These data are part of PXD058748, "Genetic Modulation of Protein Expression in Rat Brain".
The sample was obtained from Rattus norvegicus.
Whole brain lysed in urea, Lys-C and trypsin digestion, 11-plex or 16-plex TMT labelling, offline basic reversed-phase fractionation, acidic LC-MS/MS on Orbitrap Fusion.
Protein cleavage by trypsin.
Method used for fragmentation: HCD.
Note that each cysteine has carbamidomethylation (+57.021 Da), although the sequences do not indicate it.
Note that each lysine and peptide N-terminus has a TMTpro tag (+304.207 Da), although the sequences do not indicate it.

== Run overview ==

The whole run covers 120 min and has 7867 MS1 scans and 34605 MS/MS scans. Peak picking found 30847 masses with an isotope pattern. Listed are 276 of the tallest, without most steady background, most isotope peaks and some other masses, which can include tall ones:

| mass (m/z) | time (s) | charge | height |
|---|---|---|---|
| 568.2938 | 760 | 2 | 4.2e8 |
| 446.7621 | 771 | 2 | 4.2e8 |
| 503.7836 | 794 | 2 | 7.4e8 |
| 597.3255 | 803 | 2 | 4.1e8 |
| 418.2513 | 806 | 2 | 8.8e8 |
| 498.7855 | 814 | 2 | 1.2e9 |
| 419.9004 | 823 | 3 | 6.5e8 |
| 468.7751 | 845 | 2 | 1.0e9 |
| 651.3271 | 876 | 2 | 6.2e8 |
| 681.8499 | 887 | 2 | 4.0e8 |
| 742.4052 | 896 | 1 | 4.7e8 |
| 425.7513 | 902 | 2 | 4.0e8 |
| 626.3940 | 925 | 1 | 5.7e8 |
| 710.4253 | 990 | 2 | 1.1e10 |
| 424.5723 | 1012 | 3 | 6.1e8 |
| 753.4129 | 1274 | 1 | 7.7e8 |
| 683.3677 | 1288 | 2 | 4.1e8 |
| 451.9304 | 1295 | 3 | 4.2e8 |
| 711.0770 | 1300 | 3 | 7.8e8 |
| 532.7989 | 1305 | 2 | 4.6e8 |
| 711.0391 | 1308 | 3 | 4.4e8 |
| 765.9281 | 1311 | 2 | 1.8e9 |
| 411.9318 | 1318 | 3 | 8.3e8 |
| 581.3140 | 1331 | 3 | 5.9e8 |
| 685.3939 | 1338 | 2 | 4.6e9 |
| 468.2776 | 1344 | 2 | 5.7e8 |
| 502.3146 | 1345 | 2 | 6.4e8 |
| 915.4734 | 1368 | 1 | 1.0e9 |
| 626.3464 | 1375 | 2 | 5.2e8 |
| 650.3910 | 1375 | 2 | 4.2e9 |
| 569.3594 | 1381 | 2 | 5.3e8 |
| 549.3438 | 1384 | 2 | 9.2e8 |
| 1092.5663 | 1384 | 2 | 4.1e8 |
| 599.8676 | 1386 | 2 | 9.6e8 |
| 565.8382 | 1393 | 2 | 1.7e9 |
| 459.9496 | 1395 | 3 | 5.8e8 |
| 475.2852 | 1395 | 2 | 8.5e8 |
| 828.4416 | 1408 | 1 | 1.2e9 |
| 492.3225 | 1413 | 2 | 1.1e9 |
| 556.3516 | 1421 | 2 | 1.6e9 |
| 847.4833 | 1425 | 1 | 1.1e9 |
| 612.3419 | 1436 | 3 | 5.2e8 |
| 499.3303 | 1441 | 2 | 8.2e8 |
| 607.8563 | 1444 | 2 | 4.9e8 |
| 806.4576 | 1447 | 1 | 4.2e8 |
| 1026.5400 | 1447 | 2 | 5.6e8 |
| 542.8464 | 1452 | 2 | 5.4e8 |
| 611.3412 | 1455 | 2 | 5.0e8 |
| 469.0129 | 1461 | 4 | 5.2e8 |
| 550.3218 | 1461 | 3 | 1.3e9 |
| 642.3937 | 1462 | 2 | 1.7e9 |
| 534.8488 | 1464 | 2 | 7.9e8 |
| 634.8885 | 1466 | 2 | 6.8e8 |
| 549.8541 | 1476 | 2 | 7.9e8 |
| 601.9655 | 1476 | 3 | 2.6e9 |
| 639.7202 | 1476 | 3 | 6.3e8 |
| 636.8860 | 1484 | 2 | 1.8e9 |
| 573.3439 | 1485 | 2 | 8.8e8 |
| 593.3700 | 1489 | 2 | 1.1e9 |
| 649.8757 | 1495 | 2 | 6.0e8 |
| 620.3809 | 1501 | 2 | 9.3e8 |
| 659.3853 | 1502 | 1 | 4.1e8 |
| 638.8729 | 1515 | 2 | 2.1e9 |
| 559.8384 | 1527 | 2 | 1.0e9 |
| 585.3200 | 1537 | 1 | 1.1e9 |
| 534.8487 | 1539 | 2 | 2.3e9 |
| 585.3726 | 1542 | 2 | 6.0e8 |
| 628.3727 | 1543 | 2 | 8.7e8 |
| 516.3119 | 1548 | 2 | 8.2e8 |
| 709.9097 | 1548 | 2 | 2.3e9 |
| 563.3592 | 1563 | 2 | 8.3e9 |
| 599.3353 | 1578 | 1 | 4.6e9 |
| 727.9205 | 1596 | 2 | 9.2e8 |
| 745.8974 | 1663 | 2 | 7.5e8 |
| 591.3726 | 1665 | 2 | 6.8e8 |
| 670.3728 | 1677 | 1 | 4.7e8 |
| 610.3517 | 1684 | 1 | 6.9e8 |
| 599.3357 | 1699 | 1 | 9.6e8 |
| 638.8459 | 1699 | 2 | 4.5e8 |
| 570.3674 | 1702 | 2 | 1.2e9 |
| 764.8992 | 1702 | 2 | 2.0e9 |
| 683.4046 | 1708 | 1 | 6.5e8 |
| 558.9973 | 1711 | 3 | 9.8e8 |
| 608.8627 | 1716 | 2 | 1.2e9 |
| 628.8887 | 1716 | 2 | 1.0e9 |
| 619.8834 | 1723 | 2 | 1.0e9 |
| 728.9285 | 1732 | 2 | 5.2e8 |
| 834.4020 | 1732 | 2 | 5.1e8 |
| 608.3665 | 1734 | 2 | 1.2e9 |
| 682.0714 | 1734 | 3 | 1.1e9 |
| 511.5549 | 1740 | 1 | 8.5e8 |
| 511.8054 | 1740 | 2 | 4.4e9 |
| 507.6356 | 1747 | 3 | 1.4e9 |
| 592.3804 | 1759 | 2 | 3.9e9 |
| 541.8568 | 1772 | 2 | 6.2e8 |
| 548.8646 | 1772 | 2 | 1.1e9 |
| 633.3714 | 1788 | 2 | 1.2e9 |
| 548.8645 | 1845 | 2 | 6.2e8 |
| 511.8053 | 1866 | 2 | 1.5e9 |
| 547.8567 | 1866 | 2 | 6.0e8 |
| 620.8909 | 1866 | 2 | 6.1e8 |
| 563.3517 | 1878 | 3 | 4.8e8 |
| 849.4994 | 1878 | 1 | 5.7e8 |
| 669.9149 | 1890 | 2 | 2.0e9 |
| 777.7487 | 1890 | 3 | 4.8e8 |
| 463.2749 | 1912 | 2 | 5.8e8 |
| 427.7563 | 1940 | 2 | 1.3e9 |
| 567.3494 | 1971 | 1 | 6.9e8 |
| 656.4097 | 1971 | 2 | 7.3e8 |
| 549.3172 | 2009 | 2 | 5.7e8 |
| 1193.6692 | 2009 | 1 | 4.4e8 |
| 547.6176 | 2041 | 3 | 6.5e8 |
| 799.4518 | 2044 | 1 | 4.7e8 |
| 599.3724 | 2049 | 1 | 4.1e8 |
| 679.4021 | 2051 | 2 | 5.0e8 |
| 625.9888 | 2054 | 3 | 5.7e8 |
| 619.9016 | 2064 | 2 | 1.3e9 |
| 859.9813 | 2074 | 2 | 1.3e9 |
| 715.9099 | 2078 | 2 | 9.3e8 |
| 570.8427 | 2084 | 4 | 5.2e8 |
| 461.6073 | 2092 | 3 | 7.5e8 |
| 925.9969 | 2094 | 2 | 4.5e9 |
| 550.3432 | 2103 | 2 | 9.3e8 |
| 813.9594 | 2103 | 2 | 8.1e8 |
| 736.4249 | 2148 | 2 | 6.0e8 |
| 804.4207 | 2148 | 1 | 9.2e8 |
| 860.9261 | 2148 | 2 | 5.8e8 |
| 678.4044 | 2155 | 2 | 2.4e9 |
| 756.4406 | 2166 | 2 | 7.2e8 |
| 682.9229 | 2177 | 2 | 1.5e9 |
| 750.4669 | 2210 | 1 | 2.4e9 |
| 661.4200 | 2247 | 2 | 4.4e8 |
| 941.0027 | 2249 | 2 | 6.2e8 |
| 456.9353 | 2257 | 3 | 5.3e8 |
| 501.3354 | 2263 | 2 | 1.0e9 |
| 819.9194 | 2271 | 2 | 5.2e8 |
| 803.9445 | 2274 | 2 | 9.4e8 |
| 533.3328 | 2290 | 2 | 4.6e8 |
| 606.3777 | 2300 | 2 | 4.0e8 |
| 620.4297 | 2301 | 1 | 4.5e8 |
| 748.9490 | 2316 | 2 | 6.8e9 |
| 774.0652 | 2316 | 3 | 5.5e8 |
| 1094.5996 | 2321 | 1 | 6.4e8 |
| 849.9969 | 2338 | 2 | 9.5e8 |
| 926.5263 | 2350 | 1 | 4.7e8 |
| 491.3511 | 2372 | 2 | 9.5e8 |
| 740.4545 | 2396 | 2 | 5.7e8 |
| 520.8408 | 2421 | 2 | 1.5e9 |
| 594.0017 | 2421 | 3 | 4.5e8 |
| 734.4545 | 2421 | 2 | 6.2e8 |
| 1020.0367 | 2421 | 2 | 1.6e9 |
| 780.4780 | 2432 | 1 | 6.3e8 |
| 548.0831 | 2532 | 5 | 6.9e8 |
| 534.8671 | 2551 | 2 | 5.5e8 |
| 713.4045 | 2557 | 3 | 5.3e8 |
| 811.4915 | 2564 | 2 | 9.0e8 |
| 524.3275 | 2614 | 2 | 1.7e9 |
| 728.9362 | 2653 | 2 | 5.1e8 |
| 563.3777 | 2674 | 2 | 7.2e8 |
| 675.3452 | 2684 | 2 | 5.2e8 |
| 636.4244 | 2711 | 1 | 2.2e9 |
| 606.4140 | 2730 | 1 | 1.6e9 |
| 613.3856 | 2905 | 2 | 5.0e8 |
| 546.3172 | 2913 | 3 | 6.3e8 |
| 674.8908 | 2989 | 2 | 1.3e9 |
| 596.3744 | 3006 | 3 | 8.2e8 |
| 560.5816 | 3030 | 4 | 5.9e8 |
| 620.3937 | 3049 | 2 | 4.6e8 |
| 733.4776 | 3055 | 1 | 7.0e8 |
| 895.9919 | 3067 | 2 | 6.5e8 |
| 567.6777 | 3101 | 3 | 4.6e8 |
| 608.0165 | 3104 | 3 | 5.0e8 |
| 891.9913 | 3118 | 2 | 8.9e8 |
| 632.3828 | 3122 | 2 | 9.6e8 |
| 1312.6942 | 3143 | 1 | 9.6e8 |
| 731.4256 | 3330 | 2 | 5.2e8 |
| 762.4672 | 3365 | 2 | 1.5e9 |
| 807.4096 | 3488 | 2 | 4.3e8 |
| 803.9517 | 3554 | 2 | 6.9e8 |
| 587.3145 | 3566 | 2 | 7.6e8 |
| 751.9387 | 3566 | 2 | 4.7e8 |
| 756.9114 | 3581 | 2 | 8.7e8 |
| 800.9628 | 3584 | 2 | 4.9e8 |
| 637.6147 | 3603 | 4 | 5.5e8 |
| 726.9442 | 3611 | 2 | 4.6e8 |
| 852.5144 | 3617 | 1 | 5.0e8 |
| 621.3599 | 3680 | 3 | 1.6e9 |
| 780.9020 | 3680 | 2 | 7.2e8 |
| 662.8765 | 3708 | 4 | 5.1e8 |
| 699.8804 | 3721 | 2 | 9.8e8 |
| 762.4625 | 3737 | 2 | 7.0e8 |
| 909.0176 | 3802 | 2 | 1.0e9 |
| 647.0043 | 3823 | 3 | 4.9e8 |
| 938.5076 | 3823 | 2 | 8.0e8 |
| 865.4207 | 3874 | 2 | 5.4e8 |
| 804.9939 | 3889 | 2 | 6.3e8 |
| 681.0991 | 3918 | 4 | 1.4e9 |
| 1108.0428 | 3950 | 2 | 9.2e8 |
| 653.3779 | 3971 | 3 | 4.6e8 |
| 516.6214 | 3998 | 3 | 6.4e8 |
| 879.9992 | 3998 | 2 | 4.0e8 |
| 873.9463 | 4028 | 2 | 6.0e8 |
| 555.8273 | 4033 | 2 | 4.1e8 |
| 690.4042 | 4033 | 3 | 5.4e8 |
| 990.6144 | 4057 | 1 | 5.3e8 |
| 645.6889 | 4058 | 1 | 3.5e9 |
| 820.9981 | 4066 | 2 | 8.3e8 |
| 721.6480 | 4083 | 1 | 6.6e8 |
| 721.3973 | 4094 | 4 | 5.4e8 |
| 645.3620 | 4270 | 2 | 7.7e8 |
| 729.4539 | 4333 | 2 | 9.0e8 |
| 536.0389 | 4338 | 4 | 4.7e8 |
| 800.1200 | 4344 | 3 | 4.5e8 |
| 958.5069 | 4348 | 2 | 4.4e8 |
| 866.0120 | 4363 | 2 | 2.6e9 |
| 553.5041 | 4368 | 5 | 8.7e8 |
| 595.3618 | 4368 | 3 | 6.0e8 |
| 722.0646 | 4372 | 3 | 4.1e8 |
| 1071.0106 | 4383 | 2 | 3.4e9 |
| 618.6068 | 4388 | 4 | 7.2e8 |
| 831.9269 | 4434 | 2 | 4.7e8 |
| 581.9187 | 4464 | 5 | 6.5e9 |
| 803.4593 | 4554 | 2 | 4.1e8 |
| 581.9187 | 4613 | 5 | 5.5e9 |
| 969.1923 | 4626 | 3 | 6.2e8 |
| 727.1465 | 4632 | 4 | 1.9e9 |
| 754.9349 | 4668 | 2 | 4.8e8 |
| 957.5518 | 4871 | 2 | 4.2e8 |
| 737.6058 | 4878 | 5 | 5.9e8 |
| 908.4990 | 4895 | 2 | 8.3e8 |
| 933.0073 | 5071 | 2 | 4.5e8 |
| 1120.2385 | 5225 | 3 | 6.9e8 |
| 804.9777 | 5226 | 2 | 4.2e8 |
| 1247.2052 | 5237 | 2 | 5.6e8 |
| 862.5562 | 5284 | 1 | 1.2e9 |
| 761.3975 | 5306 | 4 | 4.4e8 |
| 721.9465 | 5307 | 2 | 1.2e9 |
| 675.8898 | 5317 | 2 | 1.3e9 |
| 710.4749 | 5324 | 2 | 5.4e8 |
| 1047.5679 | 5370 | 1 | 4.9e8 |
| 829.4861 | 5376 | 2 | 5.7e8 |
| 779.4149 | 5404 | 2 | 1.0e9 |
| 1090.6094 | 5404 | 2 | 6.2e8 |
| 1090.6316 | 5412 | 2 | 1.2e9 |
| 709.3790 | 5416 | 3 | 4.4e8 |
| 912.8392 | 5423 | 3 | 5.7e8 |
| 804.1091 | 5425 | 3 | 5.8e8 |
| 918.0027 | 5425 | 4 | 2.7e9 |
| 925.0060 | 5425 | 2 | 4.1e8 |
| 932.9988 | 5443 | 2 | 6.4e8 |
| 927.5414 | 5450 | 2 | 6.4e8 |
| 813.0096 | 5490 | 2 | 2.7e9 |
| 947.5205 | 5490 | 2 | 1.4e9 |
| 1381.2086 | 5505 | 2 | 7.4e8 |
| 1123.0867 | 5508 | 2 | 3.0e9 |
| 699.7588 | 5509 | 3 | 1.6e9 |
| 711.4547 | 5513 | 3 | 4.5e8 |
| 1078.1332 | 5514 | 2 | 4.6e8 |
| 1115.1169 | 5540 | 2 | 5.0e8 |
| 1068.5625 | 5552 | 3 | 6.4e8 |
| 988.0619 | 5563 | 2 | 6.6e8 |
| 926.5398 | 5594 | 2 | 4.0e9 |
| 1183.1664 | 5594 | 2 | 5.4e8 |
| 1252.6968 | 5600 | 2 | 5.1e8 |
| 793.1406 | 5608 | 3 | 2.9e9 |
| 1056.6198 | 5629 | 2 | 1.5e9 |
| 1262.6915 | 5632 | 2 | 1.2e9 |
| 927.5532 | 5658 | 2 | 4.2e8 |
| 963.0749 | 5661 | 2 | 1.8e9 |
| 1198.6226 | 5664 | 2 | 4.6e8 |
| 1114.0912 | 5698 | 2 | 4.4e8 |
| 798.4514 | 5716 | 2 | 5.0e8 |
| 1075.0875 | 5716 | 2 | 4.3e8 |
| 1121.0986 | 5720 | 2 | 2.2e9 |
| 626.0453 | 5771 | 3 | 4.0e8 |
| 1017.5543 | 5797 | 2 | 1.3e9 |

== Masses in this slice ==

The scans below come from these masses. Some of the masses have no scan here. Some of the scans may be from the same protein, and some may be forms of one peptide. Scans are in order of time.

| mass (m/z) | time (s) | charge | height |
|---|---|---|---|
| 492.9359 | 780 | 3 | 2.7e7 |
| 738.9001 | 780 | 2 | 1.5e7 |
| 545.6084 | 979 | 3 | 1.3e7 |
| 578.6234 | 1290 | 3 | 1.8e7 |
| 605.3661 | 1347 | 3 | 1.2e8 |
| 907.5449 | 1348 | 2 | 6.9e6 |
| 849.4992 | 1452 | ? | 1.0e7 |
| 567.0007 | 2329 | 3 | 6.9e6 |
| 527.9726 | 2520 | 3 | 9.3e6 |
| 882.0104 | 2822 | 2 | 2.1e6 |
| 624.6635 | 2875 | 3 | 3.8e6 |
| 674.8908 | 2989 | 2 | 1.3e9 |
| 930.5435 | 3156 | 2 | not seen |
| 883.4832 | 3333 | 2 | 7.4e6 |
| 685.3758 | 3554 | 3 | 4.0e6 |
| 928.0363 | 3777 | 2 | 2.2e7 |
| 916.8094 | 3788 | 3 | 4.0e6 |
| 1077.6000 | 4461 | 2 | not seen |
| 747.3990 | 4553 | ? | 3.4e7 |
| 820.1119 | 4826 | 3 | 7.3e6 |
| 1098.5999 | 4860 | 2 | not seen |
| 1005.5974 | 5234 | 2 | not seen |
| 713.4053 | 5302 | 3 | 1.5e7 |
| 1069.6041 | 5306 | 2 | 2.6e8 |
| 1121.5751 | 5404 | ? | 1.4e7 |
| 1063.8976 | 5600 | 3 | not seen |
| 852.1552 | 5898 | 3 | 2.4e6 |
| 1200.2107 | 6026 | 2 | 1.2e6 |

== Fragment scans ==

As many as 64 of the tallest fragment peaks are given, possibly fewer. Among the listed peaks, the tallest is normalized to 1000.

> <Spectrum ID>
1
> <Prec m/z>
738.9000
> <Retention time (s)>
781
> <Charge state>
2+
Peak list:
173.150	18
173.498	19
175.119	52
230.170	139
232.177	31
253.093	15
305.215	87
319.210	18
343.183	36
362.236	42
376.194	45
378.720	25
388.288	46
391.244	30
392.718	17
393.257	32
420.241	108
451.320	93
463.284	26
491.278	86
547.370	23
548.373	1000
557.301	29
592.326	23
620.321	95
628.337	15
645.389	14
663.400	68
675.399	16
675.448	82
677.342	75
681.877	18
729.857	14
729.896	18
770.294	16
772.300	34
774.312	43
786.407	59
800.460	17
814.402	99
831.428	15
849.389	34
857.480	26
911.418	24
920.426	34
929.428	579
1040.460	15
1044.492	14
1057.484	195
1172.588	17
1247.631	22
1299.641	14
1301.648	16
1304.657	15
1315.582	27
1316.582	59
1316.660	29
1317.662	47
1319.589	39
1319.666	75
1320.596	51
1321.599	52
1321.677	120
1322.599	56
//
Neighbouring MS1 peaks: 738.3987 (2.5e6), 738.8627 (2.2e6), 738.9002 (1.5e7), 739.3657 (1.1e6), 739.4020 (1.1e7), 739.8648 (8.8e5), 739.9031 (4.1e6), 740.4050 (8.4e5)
Peptide call: GEEGHDPK (99%)
Source protein: Heterogeneous nuclear ribonucleoprotein A3 (Hnrnpa3, Q6URK4)
Peaks accounted for:
ion	m/z
HD internal	253.093
intact tag	305.215
b1	362.236
y5-H2O 2+	420.241
y1	451.320
a2	463.284
b2	491.278
y2	548.373
a3	592.326
b3	620.321
y3-H2O	645.389
y3	663.400
b4	677.342
precursor-H2O 2+	729.896
a5	786.407
y4	800.460
b5	814.402
y5	857.480
b6-H2O	911.418
b6	929.428

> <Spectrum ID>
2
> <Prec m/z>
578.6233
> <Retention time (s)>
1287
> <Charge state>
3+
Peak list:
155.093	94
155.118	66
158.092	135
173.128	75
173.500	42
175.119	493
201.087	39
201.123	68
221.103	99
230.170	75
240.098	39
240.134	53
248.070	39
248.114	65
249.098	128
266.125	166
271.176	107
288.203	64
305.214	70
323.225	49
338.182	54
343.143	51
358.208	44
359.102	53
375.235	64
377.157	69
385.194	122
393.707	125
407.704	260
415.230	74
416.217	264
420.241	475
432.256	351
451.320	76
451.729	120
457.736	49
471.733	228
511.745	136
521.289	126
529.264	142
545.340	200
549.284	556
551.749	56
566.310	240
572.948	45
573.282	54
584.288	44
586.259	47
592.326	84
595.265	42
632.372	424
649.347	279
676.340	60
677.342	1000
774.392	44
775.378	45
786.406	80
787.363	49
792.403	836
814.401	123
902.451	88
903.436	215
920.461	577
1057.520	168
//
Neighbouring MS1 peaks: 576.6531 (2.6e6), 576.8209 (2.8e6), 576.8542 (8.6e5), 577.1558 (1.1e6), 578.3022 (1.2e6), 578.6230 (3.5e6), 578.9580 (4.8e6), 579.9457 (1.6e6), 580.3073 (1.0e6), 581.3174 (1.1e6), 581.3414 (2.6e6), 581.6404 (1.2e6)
Peptide call: DEQHQCSLGSLR (99%)
Source protein: Extended synaptotagmin 2 (Esyt2, A0ABK0L8J3)
Peaks accounted for:
ion	m/z
y1-NH3	158.092
SL-CO internal	173.128
y1	175.119
SL internal	201.123
CS internal	248.070
QH internal	266.125
y2-NH3	271.176
y2	288.203
intact tag	305.214
y3-NH3	358.208
y3	375.235
b4 2+	407.704
y4-NH3	415.230
b1	420.241
y4	432.256
y8-H2O 2+	451.729
b5 2+	471.733
a2	521.289
y9 2+	529.264
y5	545.340
b2	549.284
b6 2+	551.749
precursor-NH3 3+	572.948
precursor-NH3 3+ isotope	573.282
y10-H2O 2+	584.288
b7-H2O 2+	586.259
b7 2+	595.265
y6	632.372
a3	649.347
b3	677.342
y7-H2O	774.392
y7-NH3	775.378
a4	786.406
y7	792.403
b4	814.401
y8-H2O	902.451
y8-NH3	903.436
y8	920.461
y9	1057.520

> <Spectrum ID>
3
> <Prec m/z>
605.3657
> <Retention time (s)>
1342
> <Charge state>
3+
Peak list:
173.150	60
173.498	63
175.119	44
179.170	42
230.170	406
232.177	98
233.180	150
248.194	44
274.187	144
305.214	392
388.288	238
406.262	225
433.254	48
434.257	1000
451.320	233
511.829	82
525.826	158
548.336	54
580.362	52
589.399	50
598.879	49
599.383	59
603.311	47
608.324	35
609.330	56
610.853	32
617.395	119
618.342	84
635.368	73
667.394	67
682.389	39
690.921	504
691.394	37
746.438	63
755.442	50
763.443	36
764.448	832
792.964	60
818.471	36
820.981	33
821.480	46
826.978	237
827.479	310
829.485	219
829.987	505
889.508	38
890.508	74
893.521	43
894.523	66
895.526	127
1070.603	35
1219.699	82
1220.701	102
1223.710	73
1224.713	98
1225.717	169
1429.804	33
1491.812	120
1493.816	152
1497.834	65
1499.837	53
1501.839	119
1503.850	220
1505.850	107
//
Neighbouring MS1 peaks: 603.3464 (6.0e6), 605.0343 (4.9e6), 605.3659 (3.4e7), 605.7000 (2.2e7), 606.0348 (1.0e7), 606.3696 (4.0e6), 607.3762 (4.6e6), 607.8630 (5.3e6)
Peptide call: EPSKPSEK (99%)
Source protein: Neurofilament heavy polypeptide (Nefh, P16884)
Peaks accounted for:
ion	m/z
intact tag	305.214
a1	406.262
b1	434.257
y1	451.320
b4 2+	525.826
y2	580.362
y5 2+	598.879
PSK-H2O internal	599.383
PSK internal	617.395
b3	618.342
y3	667.394
b7 2+	682.389
y7 2+	690.921
y4-H2O	746.438
y4	764.448

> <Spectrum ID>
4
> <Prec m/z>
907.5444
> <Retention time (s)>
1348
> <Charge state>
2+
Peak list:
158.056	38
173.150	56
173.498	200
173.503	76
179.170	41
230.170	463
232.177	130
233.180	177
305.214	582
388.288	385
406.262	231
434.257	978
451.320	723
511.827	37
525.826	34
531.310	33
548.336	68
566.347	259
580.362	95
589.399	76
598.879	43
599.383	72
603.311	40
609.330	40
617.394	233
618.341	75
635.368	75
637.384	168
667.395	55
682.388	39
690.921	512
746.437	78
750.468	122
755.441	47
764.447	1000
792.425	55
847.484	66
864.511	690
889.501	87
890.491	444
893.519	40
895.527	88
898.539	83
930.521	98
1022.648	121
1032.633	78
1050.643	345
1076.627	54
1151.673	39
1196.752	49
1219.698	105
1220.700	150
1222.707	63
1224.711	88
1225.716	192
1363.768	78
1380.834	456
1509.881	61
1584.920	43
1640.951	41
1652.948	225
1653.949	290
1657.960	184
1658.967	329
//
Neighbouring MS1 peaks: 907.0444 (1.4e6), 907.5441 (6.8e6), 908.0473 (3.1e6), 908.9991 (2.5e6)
Same neutral mass as scan 3, in a different charge state and at about the same time. Shared peaks include that scan's b4 2+, b7 2+, y1, y2, y3, y4, y5 2+ and y7 2+.
Peptide call: EPSKPSEK (99%)
Source protein: Neurofilament heavy polypeptide (Nefh, P16884)
Peaks accounted for:
ion	m/z
intact tag	305.214
a1	406.262
b1	434.257
y1	451.320
b4 2+	525.826
b2	531.310
y2	580.362
y5 2+	598.879
PSK-H2O internal	599.383
PSK internal	617.394
b3	618.341
y3	667.395
b7 2+	682.388
y7 2+	690.921
y4-H2O	746.437
y4	764.447
precursor-H2O 2+	898.539
PSKPSE internal	930.521
a4	1022.648
b4-H2O	1032.633
b4	1050.643
y5	1196.752
b7	1363.768
y7	1380.834

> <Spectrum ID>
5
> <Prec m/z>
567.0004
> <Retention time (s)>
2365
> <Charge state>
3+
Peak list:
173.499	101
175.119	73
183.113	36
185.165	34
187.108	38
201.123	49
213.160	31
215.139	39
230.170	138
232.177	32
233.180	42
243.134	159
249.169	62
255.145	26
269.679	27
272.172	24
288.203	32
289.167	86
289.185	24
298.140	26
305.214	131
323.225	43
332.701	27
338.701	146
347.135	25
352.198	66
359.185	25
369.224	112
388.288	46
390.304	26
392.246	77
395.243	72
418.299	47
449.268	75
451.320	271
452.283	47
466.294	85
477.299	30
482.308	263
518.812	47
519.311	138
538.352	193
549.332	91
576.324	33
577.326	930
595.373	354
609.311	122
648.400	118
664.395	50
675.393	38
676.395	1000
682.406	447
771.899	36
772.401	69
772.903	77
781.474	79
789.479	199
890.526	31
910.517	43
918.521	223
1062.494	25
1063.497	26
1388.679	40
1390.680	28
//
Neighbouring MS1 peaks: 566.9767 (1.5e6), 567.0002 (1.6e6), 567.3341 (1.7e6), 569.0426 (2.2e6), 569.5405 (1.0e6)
Peptide call: SGQVLEVSGSK (99%)
Source protein: V-type proton ATPase subunit B, brain isoform (Atp6v1b2, P62815)
Peaks accounted for:
ion	m/z
VL-CO internal	185.165
VS internal	187.108
VL internal	213.160
LE-CO internal	215.139
LE internal	243.134
y2 2+	269.679
y3-H2O 2+	289.185
intact tag	305.214
y4-H2O 2+	332.701
b1	392.246
b2	449.268
y1	451.320
y2	538.352
a3	549.332
b3	577.326
y3	595.373
a4	648.400
y4-H2O	664.395
b4	676.395
y4	682.406
y5	781.474
b5	789.479
a6	890.526
y6	910.517
b6	918.521

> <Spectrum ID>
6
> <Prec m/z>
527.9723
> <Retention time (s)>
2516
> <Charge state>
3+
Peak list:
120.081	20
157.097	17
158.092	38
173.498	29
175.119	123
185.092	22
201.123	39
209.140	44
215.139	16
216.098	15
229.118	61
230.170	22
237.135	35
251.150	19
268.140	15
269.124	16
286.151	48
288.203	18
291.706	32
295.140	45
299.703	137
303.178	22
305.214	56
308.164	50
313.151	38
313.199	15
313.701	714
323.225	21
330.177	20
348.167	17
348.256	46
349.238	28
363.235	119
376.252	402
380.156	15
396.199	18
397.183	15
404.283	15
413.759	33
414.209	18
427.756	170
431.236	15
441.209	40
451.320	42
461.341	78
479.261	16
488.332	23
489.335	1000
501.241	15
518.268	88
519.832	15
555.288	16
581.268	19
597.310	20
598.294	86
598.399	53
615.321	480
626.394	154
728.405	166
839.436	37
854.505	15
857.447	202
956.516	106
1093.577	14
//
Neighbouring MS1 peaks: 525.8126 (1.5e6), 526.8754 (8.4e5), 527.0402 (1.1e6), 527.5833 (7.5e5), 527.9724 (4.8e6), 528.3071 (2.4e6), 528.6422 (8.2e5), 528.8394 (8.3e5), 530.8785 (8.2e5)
Peptide call: ALHVELPSQQR (99%)
Source protein: Similar to UV radiation resistance associated, isoform CRA_d (Uvrag, A6I6F4)
Peaks accounted for:
ion	m/z
PS-CO internal	157.097
y1-NH3	158.092
y1	175.119
PS internal	185.092
VE-CO internal	201.123
HV-CO internal	209.140
SQ internal	216.098
VE internal	229.118
HV internal	237.135
LH internal	251.150
y2-NH3	286.151
PSQ-H2O internal	295.140
y2	303.178
intact tag	305.214
y5 2+	308.164
PSQ internal	313.151
b3 2+	313.701
a1	348.256
b4 2+	363.235
b1	376.252
y3-NH3	414.209
b5 2+	427.756
y3	431.236
PSQQ internal	441.209
a2	461.341
LHVE internal	479.261
b2	489.335
y4-NH3	501.241
y4	518.268
y5-H2O	597.310
y5-NH3	598.294
a3	598.399
y5	615.321
b3	626.394
y6	728.405
y7-H2O	839.436
b5	854.505
y7	857.447
y8	956.516
y9	1093.577

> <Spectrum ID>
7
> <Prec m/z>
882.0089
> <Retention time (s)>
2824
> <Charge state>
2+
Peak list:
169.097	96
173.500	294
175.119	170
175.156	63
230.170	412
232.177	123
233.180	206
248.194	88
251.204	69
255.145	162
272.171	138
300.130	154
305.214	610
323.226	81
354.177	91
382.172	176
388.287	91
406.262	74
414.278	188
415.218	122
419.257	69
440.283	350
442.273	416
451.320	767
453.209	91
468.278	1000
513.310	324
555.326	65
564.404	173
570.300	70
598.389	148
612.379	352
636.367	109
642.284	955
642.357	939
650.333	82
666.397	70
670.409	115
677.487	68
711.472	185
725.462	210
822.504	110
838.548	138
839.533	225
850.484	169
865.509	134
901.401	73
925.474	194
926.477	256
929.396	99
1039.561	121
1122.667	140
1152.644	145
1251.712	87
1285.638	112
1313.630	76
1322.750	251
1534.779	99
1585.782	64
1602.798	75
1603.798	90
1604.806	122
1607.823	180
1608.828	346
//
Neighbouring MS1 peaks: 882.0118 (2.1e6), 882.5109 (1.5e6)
Peptide call: HAVLLPADSPSVPR (99%)
Source protein: Semaphorin-4A (Sema4a, A6J676)
Peaks accounted for:
ion	m/z
y1	175.119
y2-NH3	255.145
y2	272.171
intact tag	305.214
a1	414.278
b1	442.273
b2	513.310
y5	555.326
b3	612.379
y6	642.357
b4	725.462
b5	838.548
y9	925.474

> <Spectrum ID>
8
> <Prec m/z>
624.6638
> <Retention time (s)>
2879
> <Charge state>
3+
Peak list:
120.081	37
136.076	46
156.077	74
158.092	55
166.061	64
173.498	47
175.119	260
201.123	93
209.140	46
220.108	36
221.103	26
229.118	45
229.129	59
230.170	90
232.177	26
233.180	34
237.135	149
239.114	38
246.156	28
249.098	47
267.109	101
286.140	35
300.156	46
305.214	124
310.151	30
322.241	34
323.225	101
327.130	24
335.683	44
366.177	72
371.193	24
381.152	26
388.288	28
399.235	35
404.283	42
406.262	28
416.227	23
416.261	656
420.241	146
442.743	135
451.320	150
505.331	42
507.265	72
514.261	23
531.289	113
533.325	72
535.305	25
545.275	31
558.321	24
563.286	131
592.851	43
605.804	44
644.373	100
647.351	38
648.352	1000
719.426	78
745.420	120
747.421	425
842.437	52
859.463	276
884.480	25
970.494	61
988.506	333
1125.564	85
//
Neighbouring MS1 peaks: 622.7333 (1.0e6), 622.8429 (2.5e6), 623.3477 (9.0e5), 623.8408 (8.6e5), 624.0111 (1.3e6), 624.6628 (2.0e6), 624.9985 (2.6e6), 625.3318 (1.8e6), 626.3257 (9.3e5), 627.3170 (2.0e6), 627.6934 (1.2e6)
Peptide call: DLDVHENTIDGLAR (99%)
Source protein: Kunitz-type protease inhibitor 2 (Spint2, Q6P796)
Peaks accounted for:
ion	m/z
y1-NH3	158.092
y1	175.119
LD-CO internal	201.123
VH-CO internal	209.140
LD internal	229.118
y2-NH3	229.129
VH internal	237.135
HE-CO internal	239.114
y2	246.156
HE-H2O internal	249.098
HE internal	267.109
IDG internal	286.140
intact tag	305.214
VHE internal	366.177
HEN internal	381.152
y4-NH3	399.235
y4	416.261
b1	420.241
b5 2+	442.743
a2	505.331
b6 2+	507.265
y5-NH3	514.261
y5	531.289
b2	533.325
y10 2+	563.286
b8-H2O 2+	605.804
y6	644.373
b3	648.352
a4	719.426
y7	745.420
b4	747.421
y8-NH3	842.437
y8	859.463
b5	884.480
y9-H2O	970.494
y9	988.506
y10	1125.564

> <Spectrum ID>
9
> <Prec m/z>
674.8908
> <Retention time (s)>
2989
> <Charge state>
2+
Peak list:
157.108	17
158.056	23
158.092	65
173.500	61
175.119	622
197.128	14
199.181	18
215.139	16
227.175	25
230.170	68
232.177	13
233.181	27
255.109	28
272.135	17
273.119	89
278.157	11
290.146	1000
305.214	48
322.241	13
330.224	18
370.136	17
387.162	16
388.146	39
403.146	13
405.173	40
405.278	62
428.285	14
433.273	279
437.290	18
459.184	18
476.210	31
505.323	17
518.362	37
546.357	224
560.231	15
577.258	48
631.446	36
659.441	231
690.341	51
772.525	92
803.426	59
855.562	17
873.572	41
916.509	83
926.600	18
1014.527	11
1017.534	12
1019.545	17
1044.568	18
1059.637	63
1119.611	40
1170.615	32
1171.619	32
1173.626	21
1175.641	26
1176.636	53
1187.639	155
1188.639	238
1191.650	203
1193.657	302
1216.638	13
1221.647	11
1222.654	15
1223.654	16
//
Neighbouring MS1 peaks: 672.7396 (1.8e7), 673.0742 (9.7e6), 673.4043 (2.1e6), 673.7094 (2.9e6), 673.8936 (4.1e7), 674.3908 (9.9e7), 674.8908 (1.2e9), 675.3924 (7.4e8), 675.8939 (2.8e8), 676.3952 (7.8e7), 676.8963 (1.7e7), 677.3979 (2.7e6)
Peptide call: QLLLTADDR (99%)
Source protein: Fructose-bisphosphate aldolase A (Aldoa, P05065)
Peaks accounted for:
ion	m/z
y1-H2O	157.108
y1-NH3	158.092
y1	175.119
LT-H2O internal	197.128
LL-CO internal	199.181
LT internal	215.139
LL internal	227.175
y2-H2O	272.135
y2-NH3	273.119
y2	290.146
intact tag	305.214
y3-H2O	387.162
y3-NH3	388.146
TADD internal	403.146
y3	405.173
a1	405.278
b1	433.273
y4-NH3	459.184
y4	476.210
a2	518.362
b2	546.357
y5-NH3	560.231
y5	577.258
a3	631.446
b3	659.441
y6	690.341
b4	772.525
y7	803.426
b5-H2O	855.562
b5	873.572
y8	916.509
b6-H2O	926.600
b7	1059.637

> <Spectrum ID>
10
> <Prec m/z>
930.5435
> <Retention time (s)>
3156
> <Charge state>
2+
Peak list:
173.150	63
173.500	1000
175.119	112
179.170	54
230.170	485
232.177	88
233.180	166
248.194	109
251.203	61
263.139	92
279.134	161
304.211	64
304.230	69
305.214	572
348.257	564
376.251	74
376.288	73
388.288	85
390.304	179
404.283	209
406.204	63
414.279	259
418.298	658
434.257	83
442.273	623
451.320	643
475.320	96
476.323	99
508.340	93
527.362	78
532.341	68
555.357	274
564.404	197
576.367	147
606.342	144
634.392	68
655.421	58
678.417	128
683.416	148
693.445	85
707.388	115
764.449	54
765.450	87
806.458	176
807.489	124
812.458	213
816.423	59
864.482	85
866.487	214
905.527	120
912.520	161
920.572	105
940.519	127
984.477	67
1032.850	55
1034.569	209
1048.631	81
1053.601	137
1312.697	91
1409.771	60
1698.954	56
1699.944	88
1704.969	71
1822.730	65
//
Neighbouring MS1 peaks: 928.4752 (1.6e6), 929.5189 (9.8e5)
Peptide call: HLQEQLNELK (99%)
Source protein: Merlin (Nf2, Q63648)
Peaks accounted for:
ion	m/z
intact tag	305.214
a1	414.279
b1	442.273
y1	451.320
a2	527.362
b2	555.357
y2	564.404
a3	655.421
b3	683.416
y3	693.445
y4	807.489
b4	812.458
a5	912.520
y5	920.572
b5	940.519
y6	1048.631
b6	1053.601
b9	1409.771

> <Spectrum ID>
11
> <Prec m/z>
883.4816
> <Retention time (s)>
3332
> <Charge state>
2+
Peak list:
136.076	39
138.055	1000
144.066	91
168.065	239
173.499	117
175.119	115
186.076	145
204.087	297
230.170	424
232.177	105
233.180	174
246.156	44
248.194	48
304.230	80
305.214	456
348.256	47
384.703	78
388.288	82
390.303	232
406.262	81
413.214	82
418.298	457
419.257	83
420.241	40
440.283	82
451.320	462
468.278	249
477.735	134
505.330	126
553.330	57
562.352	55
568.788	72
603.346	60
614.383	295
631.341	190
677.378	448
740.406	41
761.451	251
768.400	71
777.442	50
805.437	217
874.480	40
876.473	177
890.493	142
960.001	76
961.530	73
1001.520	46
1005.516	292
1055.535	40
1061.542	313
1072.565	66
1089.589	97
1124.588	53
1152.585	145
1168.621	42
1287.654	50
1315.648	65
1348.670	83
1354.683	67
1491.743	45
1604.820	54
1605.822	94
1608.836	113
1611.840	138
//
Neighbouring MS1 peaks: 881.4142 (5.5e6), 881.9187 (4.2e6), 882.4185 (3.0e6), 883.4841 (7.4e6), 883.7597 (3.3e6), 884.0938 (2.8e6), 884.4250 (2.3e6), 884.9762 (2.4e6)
Peptide call: LSGDQAEFYK (99%)
Source protein: OXA1L, mitochondrial inner membrane protein (Oxa1l, D3ZRH1)
Peaks accounted for:
ion	m/z
immonium Y	136.076
intact tag	305.214
a1	390.303
b1	418.298
y1	451.320
b2	505.330
b3	562.352
y2	614.383
b4	677.378
y3	761.451
a5	777.442
b5	805.437
precursor-H2O 2+	874.480
b6	876.473
y4	890.493
y5	961.530
b7	1005.516
y6-NH3	1072.565
y6	1089.589
a8	1124.588
b8	1152.585
a9	1287.654
b9	1315.648
y9	1348.670

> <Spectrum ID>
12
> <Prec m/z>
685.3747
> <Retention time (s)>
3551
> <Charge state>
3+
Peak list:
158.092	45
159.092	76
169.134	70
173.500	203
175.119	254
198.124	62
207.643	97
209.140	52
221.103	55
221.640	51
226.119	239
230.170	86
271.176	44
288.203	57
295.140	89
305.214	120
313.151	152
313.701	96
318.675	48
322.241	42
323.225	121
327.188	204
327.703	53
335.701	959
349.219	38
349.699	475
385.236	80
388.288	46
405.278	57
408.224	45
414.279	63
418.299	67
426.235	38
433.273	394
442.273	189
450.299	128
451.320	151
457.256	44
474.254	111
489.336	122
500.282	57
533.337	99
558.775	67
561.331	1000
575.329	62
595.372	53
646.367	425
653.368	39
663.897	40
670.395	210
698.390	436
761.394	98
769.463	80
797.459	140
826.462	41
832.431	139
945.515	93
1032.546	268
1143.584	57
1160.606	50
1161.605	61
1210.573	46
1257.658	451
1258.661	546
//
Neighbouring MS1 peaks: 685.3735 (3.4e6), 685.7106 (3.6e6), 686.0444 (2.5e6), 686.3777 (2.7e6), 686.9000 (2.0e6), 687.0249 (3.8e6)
Peptide call: QQHVPQSLADATWIR (99%)
Source protein: Myosin phosphatase Rho interacting protein (Mprip, A0A0G2JUR5)
Peaks accounted for:
ion	m/z
y1-NH3	158.092
immonium W	159.092
y1	175.119
PQ-CO internal	198.124
PQ internal	226.119
y2-NH3	271.176
y2	288.203
PQS-H2O internal	295.140
intact tag	305.214
PQS internal	313.151
b3 2+	349.699
a1	405.278
PQSL internal	426.235
b1	433.273
y3-NH3	457.256
a2	533.337
b2	561.331
y4	575.329
y5	646.367
a3	670.395
b3	698.390
y6	761.394
a4	769.463
b4	797.459
y7	832.431
y8	945.515
y9	1032.546
y10-NH3	1143.584
y10	1160.606
y10 isotope	1161.605
y11	1257.658
y11 isotope	1258.661

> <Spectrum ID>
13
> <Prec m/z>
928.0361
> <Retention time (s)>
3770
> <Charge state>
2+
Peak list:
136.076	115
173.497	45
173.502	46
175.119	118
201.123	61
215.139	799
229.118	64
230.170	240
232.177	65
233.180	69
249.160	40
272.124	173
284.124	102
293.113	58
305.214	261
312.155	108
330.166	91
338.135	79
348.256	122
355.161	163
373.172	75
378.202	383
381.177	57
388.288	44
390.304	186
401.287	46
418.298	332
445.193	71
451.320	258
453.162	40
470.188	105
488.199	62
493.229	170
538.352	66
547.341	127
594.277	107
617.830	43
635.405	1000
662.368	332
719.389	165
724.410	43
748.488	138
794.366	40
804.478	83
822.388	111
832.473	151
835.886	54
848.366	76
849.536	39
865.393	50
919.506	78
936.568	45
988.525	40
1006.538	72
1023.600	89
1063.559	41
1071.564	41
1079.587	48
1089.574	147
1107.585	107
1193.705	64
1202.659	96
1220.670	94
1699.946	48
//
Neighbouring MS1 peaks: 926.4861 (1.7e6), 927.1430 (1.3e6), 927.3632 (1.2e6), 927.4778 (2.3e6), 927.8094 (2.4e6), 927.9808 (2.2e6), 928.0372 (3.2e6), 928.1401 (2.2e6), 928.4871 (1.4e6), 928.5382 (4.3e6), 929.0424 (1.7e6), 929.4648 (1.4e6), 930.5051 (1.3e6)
Peptide call: IEDGISSTLPSK (99%)
Source protein: Leucine zipper protein 1 (Luzp1, Q9ESV1)
Peaks accounted for:
ion	m/z
IS internal	201.123
TL internal	215.139
intact tag	305.214
DGIS internal	373.172
a1	390.304
b1	418.298
y1	451.320
y2	538.352
b2	547.341
y3	635.405
b3	662.368
b4	719.389
y4	748.488
a5	804.478
b5	832.473
y5	849.536
b6	919.506
y6	936.568
b7-H2O	988.525
b7	1006.538
y7	1023.600
a8	1079.587
b8-H2O	1089.574
b8	1107.585
y9	1193.705
b9-H2O	1202.659
b9	1220.670

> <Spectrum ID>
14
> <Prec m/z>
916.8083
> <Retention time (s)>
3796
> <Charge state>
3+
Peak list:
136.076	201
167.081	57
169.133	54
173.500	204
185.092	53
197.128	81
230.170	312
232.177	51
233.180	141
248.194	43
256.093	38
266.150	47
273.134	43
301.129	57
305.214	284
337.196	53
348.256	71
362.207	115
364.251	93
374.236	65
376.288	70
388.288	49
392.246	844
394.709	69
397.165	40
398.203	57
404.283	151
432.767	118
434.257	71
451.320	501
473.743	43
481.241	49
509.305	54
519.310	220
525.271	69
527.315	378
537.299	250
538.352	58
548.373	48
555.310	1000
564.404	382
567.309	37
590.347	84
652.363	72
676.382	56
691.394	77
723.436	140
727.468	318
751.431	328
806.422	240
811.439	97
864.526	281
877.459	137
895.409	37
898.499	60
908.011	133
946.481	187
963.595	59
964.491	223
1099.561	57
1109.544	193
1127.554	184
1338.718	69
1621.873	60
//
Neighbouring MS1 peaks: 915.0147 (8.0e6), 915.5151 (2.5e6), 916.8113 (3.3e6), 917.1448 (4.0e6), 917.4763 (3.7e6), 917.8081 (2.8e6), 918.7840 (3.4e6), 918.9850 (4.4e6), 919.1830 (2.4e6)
Peptide call: VDATDASYPSVNTCVHYLK (99%)
Source protein: E3 ubiquitin-protein ligase (Hectd1, D3ZLS5)
Peaks accounted for:
ion	m/z
immonium Y	136.076
intact tag	305.214
a1	376.288
CVH internal	397.165
PSVN internal	398.203
b1	404.283
y4 2+	432.767
y1	451.320
b2	519.310
y2	564.404
b3	590.347
b4	691.394
y3	727.468
b5	806.422
y11 2+	811.439
y4	864.526
b6	877.459
b7-H2O	946.481
y5	963.595
b7	964.491
a8	1099.561
b8-H2O	1109.544
b8	1127.554
y8	1338.718
y11	1621.873

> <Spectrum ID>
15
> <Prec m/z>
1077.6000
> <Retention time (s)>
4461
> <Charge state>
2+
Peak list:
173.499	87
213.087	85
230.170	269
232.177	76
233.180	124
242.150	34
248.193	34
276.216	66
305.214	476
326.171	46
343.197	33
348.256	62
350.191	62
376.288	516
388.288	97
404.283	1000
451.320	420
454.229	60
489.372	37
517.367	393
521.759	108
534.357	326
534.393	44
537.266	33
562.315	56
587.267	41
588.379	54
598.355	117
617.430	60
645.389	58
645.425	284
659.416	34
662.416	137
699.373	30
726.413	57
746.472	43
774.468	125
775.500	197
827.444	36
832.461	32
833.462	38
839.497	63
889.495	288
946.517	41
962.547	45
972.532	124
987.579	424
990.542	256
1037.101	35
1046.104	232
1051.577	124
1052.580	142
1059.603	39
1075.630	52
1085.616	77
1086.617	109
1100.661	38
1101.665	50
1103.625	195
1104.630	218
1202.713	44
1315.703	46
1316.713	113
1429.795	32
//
Peptide call: VLQEDTLPDLQM[Oxidation]K (99%)
Source protein: Basigin (Bsg, P26453)
Peaks accounted for:
ion	m/z
PD internal	213.087
LQ internal	242.150
intact tag	305.214
LPD internal	326.171
a1	376.288
b1	404.283
y1	451.320
PDLQ internal	454.229
a2	489.372
b2	517.367
y2-CH4SO	534.357
y2	598.355
a3	617.430
b3	645.425
y3-CH4SO	662.416
y3	726.413
a4	746.472
b4	774.468
y4-CH4SO	775.500
y4	839.497
b5	889.495
a6	962.547
b6-H2O	972.532
y6-CH4SO	987.579
b6	990.542
y6	1051.577
y6 isotope	1052.580
a7	1075.630
b7-H2O	1085.616
y7-CH4SO	1100.661
y7-CH4SO isotope	1101.665
b7	1103.625
b7 isotope	1104.630
b9	1315.703

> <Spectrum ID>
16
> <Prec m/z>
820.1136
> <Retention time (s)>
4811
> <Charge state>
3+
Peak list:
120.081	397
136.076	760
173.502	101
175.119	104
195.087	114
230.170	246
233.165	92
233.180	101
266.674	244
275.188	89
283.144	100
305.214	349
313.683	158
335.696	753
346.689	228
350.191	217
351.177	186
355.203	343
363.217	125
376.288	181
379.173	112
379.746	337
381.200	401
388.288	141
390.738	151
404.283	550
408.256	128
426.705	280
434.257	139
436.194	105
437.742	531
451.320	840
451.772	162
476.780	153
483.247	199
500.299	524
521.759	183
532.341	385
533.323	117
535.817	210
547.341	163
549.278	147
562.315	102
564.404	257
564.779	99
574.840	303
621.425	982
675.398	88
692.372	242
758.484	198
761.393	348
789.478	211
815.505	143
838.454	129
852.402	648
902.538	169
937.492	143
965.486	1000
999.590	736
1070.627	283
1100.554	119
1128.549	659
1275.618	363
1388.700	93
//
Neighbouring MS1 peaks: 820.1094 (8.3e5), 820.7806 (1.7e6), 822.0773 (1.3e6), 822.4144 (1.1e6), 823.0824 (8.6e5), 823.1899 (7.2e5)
Peptide call: VQCCLYFIAPSGHGLK (99%)
Source protein: Septin-7 (Septin7, Q9WVC0)
Peaks accounted for:
ion	m/z
immonium F	120.081
immonium Y	136.076
GH internal	195.087
intact tag	305.214
a1	376.288
PSGH internal	379.173
y4 2+	379.746
b1	404.283
y5 2+	408.256
PSGHG internal	436.194
y1	451.320
y6 2+	451.772
y7 2+	500.299
b2	532.341
y8 2+	535.817
PSGHGL internal	549.278
y2	564.404
y3	621.425
b3	692.372
y4	758.484
y5	815.505
b4	852.402
y6	902.538
a5	937.492
b5	965.486
y7	999.590
y8	1070.627
a6	1100.554
b6	1128.549
b7	1275.618
b8	1388.700

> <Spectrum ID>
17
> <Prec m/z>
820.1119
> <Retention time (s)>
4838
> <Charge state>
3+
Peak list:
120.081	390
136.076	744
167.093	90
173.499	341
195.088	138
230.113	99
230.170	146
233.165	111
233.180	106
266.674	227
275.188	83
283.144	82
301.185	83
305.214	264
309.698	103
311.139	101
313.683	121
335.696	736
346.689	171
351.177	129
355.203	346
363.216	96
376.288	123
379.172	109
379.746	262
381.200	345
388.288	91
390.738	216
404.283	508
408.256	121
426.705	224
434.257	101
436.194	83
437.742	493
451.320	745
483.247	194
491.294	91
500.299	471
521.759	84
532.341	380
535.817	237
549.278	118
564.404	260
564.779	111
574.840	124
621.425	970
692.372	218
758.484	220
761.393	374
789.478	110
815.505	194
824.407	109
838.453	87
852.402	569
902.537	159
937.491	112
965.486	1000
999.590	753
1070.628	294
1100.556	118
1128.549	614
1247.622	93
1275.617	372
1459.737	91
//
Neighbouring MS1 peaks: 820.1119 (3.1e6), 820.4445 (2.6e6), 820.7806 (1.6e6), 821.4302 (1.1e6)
Same precursor as scan 16 and at about the same time. Shared peaks include that scan's y4 2+, y5, y5 2+, y6, y7, y7 2+, y8 and y8 2+.
Peptide call: VQCCLYFIAPSGHGLK (99%)
Source protein: Septin-7 (Septin7, Q9WVC0)
Peaks accounted for:
ion	m/z
immonium F	120.081
immonium Y	136.076
GH-CO internal	167.093
GH internal	195.088
YF-CO internal	283.144
intact tag	305.214
YF internal	311.139
a1	376.288
PSGH internal	379.172
y4 2+	379.746
b1	404.283
y5 2+	408.256
PSGHG internal	436.194
y1	451.320
y7-H2O 2+	491.294
y7 2+	500.299
b2	532.341
y8 2+	535.817
PSGHGL internal	549.278
y2	564.404
y3	621.425
b3	692.372
y4	758.484
y5	815.505
a4	824.407
b4	852.402
y6	902.537
a5	937.491
b5	965.486
y7	999.590
y8	1070.628
a6	1100.556
b6	1128.549
a7	1247.622
b7	1275.617
b9	1459.737

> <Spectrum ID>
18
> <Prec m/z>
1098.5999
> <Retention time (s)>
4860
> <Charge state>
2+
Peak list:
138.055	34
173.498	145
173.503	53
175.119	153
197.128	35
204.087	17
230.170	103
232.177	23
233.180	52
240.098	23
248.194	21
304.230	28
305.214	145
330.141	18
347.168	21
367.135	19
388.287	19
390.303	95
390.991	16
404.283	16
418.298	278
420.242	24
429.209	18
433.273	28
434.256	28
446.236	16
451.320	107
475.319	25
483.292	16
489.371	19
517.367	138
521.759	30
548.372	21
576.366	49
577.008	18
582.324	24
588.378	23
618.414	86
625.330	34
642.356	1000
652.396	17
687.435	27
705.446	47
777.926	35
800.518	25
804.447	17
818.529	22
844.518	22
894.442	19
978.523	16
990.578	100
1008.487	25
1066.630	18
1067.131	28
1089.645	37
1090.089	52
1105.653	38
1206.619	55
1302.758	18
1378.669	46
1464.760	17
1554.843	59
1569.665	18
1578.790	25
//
Peptide call: LVTSIGDVVNHDPVVGDR (99%)
Source protein: Glycogen phosphorylase, brain form (Pygb, P53534)
Peaks accounted for:
ion	m/z
y1	175.119
PV internal	197.128
intact tag	305.214
y3-NH3	330.141
y3	347.168
NHD internal	367.135
a1	390.303
b1	418.298
y4-NH3	429.209
y4	446.236
a2	489.371
b2	517.367
b3	618.414
y6-NH3	625.330
y6	642.356
b4-H2O	687.435
b4	705.446
b12 2+	777.926
b5-H2O	800.518
b5	818.529
y8	894.442
b7	990.578
y9	1008.487
b8	1089.645
precursor-NH3 2+	1090.089
y11	1206.619
b10	1302.758
y13	1378.669
b12	1554.843
y15	1578.790

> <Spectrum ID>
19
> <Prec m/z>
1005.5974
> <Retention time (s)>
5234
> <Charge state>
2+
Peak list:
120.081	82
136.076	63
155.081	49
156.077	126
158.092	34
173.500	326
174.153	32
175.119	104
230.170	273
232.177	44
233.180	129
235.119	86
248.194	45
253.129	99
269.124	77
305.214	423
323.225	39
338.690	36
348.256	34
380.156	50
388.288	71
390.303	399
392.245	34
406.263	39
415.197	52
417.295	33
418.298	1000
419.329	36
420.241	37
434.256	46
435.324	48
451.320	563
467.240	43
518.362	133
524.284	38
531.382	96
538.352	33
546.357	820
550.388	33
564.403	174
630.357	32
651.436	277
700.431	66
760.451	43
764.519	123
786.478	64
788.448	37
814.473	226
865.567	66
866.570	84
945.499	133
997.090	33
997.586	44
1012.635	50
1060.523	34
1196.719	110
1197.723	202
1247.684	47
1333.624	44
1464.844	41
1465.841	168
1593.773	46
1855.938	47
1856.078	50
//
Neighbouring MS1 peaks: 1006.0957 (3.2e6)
Peptide call: IQPGNPSFTLSLK (99%)
Source protein: AP-1 complex subunit beta-1 (Ap1b1, P52303)
Peaks accounted for:
ion	m/z
immonium F	120.081
PG internal	155.081
PGN internal	269.124
intact tag	305.214
a1	390.303
b1	418.298
y1	451.320
a2	518.362
b2	546.357
y2	564.403
y3	651.436
b4	700.431
y4	764.519
a5	786.478
b5	814.473
y5	865.567
precursor-NH3 2+	997.090
precursor-NH3 2+ isotope	997.586
y6	1012.635
y8	1196.719
y11	1464.844

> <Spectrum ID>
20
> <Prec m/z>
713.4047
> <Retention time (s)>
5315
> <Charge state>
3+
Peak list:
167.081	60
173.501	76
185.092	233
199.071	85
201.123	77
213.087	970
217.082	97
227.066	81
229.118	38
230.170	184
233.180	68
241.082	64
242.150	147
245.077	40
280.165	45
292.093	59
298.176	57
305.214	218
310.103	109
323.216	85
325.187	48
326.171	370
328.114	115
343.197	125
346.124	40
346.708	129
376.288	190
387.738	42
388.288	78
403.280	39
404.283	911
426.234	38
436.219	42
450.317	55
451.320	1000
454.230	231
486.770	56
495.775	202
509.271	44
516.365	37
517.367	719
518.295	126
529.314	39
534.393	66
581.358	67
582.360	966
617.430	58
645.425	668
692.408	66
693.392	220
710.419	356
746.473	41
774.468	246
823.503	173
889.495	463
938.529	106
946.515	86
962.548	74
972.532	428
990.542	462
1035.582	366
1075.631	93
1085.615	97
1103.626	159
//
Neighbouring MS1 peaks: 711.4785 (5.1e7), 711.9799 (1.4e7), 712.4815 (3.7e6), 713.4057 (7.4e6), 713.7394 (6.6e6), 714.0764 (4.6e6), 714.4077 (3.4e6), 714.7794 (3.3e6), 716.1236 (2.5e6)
Relative to scan 15, the neutral mass is about 15.99 Da lighter. Shared peaks include that scan's b1, b2, b3, b4, b5, b6, b7 and y1. Moved by the same mass: that scan's y2 to 582.360, y3 to 710.419, y4 to 823.503, y6 to 1035.582.
Peptide call: VLQEDTLPDLQMK (99%)
Source protein: Basigin (Bsg, P26453)
Peaks accounted for:
ion	m/z
PD-CO internal	185.092
DT-H2O internal	199.071
DL-CO internal	201.123
PD internal	213.087
DT internal	217.082
ED-H2O internal	227.066
DL internal	229.118
LQ internal	242.150
ED internal	245.077
intact tag	305.214
LPD internal	326.171
EDT-H2O internal	328.114
EDT internal	346.124
a1	376.288
b1	404.283
y1	451.320
PDLQ internal	454.230
b2	517.367
y6 2+	518.295
y2	582.360
a3	617.430
b3	645.425
y3-H2O	692.408
y3-NH3	693.392
y3	710.419
a4	746.473
b4	774.468
y4	823.503
b5	889.495
y5	938.529
a6	962.548
b6-H2O	972.532
b6	990.542
y6	1035.582
a7	1075.631
b7-H2O	1085.615
b7	1103.626

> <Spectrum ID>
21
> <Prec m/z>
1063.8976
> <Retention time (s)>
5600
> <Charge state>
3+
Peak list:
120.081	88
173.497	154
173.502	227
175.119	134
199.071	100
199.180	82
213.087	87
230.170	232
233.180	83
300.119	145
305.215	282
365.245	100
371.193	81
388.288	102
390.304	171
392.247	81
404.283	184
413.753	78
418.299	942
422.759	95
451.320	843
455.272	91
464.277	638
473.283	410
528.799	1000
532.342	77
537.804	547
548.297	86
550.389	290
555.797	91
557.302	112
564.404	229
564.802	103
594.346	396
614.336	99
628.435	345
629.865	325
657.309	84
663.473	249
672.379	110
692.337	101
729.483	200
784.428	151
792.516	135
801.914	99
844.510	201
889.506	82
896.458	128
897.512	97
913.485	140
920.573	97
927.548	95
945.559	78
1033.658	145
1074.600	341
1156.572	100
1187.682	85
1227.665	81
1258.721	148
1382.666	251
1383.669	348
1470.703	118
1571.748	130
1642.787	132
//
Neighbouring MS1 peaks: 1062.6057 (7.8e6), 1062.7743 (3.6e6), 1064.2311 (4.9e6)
Peptide call: LPLTDTELALIATSPEGADM[Oxidation]ASLQQQR (90%)
Source protein: Perilipin (Plin3, A0A8I6A147)
Peaks accounted for:
ion	m/z
y1	175.119
intact tag	305.215
a1	390.304
b1	418.299
b3	628.435
PLTDTE internal	657.309
y5	672.379
b4	729.483
b5	844.510
y8-CH4SO	913.485
b6-H2O	927.548
b6	945.559
b7	1074.600
y11-CH4SO	1156.572
b8	1187.682
b9	1258.721
y13-CH4SO	1382.666
y13-CH4SO isotope	1383.669
Likely also present: VQHDLSSGVFNNQENAIIQEIVK (3+, m/z 1064.25): y1 451.320, b2 532.342, y2 550.389, y3 663.473, b4 784.428, y4 792.516, b5 897.512, y5 920.573, y6 1033.658, b9 1227.665

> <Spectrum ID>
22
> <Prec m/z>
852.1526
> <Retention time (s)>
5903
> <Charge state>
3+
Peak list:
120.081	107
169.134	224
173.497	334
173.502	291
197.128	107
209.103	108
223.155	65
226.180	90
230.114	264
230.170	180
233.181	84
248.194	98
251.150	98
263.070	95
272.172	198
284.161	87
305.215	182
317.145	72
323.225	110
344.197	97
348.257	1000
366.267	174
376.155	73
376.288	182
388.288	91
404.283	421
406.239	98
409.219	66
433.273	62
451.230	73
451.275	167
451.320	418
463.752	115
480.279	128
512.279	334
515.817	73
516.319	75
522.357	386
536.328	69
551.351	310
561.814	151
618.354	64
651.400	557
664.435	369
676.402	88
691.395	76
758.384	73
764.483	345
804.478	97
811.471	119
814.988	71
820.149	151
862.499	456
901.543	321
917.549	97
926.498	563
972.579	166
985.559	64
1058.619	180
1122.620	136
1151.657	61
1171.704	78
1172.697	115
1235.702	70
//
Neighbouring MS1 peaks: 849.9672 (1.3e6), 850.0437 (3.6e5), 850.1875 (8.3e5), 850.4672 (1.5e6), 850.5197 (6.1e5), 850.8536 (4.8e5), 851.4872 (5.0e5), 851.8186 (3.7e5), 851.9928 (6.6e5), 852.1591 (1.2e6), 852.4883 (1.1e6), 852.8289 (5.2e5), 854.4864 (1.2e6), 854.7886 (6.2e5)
Peptide call: VFLM[Oxidation]DPVIFTVAHLEAK (90%)
Source protein: Adhesion G protein-coupled receptor L1 (Adgrl1, O88917)
Peaks accounted for:
ion	m/z
immonium F	120.081
PV-CO internal	169.134
PV internal	197.128
AH internal	209.103
HL-CO internal	223.155
HL internal	251.150
M[Oxidation]D internal	263.070
intact tag	305.215
LM[Oxidation]D internal	376.155
a1	376.288
b1	404.283
TVAH internal	409.219
AHLE internal	451.230
y5 2+	451.275
y1	451.320
y2	522.357
y7 2+	536.328
b2	551.351
y3	651.400
b3	664.435
y4	764.483
b4	811.471
y12 2+	814.988
b5-CH4SO	862.499
y5	901.543
b5	926.498
y6	972.579
b7-CH4SO	1058.619
b7	1122.620
b8-CH4SO	1171.704
y8	1172.697
b8	1235.702

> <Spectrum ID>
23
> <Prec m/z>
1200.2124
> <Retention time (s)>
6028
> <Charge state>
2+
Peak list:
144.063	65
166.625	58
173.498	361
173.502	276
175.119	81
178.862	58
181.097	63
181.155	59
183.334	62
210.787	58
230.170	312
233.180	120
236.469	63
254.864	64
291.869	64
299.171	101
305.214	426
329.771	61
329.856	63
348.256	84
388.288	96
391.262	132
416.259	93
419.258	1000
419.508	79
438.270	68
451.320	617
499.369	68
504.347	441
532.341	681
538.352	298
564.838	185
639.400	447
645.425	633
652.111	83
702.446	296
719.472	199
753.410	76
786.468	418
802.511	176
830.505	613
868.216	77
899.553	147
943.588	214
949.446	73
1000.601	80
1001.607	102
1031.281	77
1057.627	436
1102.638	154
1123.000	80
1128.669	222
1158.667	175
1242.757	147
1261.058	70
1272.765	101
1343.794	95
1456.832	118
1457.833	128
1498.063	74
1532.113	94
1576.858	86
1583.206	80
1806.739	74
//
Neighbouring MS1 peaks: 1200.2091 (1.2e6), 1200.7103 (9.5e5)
Peptide call: NILGQINALTGTLFTSK (99%)
Source protein: Elongation factor-like GTPase 1 (Efl1, A6JCK4)
Peaks accounted for:
ion	m/z
LGQ internal	299.171
intact tag	305.214
a1	391.262
b1	419.258
y1	451.320
a2	504.347
b2	532.341
y2	538.352
y3	639.400
b3	645.425
b4	702.446
y4	786.468
a5	802.511
b5	830.505
y5	899.553
b6	943.588
y6	1000.601
b7	1057.627
b8	1128.669
y8	1158.667
y11	1456.832
y11 isotope	1457.833

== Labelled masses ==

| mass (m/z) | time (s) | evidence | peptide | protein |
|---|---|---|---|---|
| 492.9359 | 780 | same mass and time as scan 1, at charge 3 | GEEGHDPK | Hnrnpa3 |
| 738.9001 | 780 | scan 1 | GEEGHDPK | Hnrnpa3 |
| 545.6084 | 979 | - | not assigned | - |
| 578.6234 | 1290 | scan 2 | DEQHQCSLGSLR | Esyt2 |
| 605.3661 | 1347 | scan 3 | EPSKPSEK | Nefh |
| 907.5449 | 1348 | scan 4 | EPSKPSEK | Nefh |
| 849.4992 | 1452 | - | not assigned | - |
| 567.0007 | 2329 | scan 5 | SGQVLEVSGSK | Atp6v1b2 |
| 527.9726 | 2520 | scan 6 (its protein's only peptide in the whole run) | ALHVELPSQQR | Uvrag (rests on one peptide) |
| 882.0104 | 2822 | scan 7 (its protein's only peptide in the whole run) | HAVLLPADSPSVPR | Sema4a (rests on one peptide) |
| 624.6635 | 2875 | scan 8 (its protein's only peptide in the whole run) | DLDVHENTIDGLAR | Spint2 (rests on one peptide) |
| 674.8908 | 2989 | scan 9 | QLLLTADDR | Aldoa |
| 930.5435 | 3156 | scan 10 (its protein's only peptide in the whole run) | HLQEQLNELK | Nf2 (rests on one peptide) |
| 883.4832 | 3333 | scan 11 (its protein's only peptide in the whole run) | LSGDQAEFYK | Oxa1l (rests on one peptide) |
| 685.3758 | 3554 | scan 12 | QQHVPQSLADATWIR | Mprip |
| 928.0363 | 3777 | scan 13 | IEDGISSTLPSK | Luzp1 |
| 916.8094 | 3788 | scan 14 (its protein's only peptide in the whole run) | VDATDASYPSVNTCVHYLK | Hectd1 (rests on one peptide) |
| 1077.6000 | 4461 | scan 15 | VLQEDTLPDLQM[Oxidation]K | Bsg |
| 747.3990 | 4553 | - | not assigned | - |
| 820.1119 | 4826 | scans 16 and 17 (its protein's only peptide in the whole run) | VQCCLYFIAPSGHGLK | Septin7 (rests on one peptide) |
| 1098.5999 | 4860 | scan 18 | LVTSIGDVVNHDPVVGDR | Pygb |
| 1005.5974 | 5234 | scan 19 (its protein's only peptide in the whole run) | IQPGNPSFTLSLK | Ap1b1 (rests on one peptide) |
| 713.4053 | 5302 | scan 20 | VLQEDTLPDLQMK | Bsg |
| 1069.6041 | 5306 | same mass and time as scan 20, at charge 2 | VLQEDTLPDLQMK | Bsg |
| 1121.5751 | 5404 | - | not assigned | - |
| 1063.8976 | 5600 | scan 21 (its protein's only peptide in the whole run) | LPLTDTELALIATSPEGADM[Oxidation]ASLQQQR | Plin3 (rests on one peptide) |
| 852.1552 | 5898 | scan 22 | VFLM[Oxidation]DPVIFTVAHLEAK | Adgrl1 |
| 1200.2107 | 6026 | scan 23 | NILGQINALTGTLFTSK | Efl1 |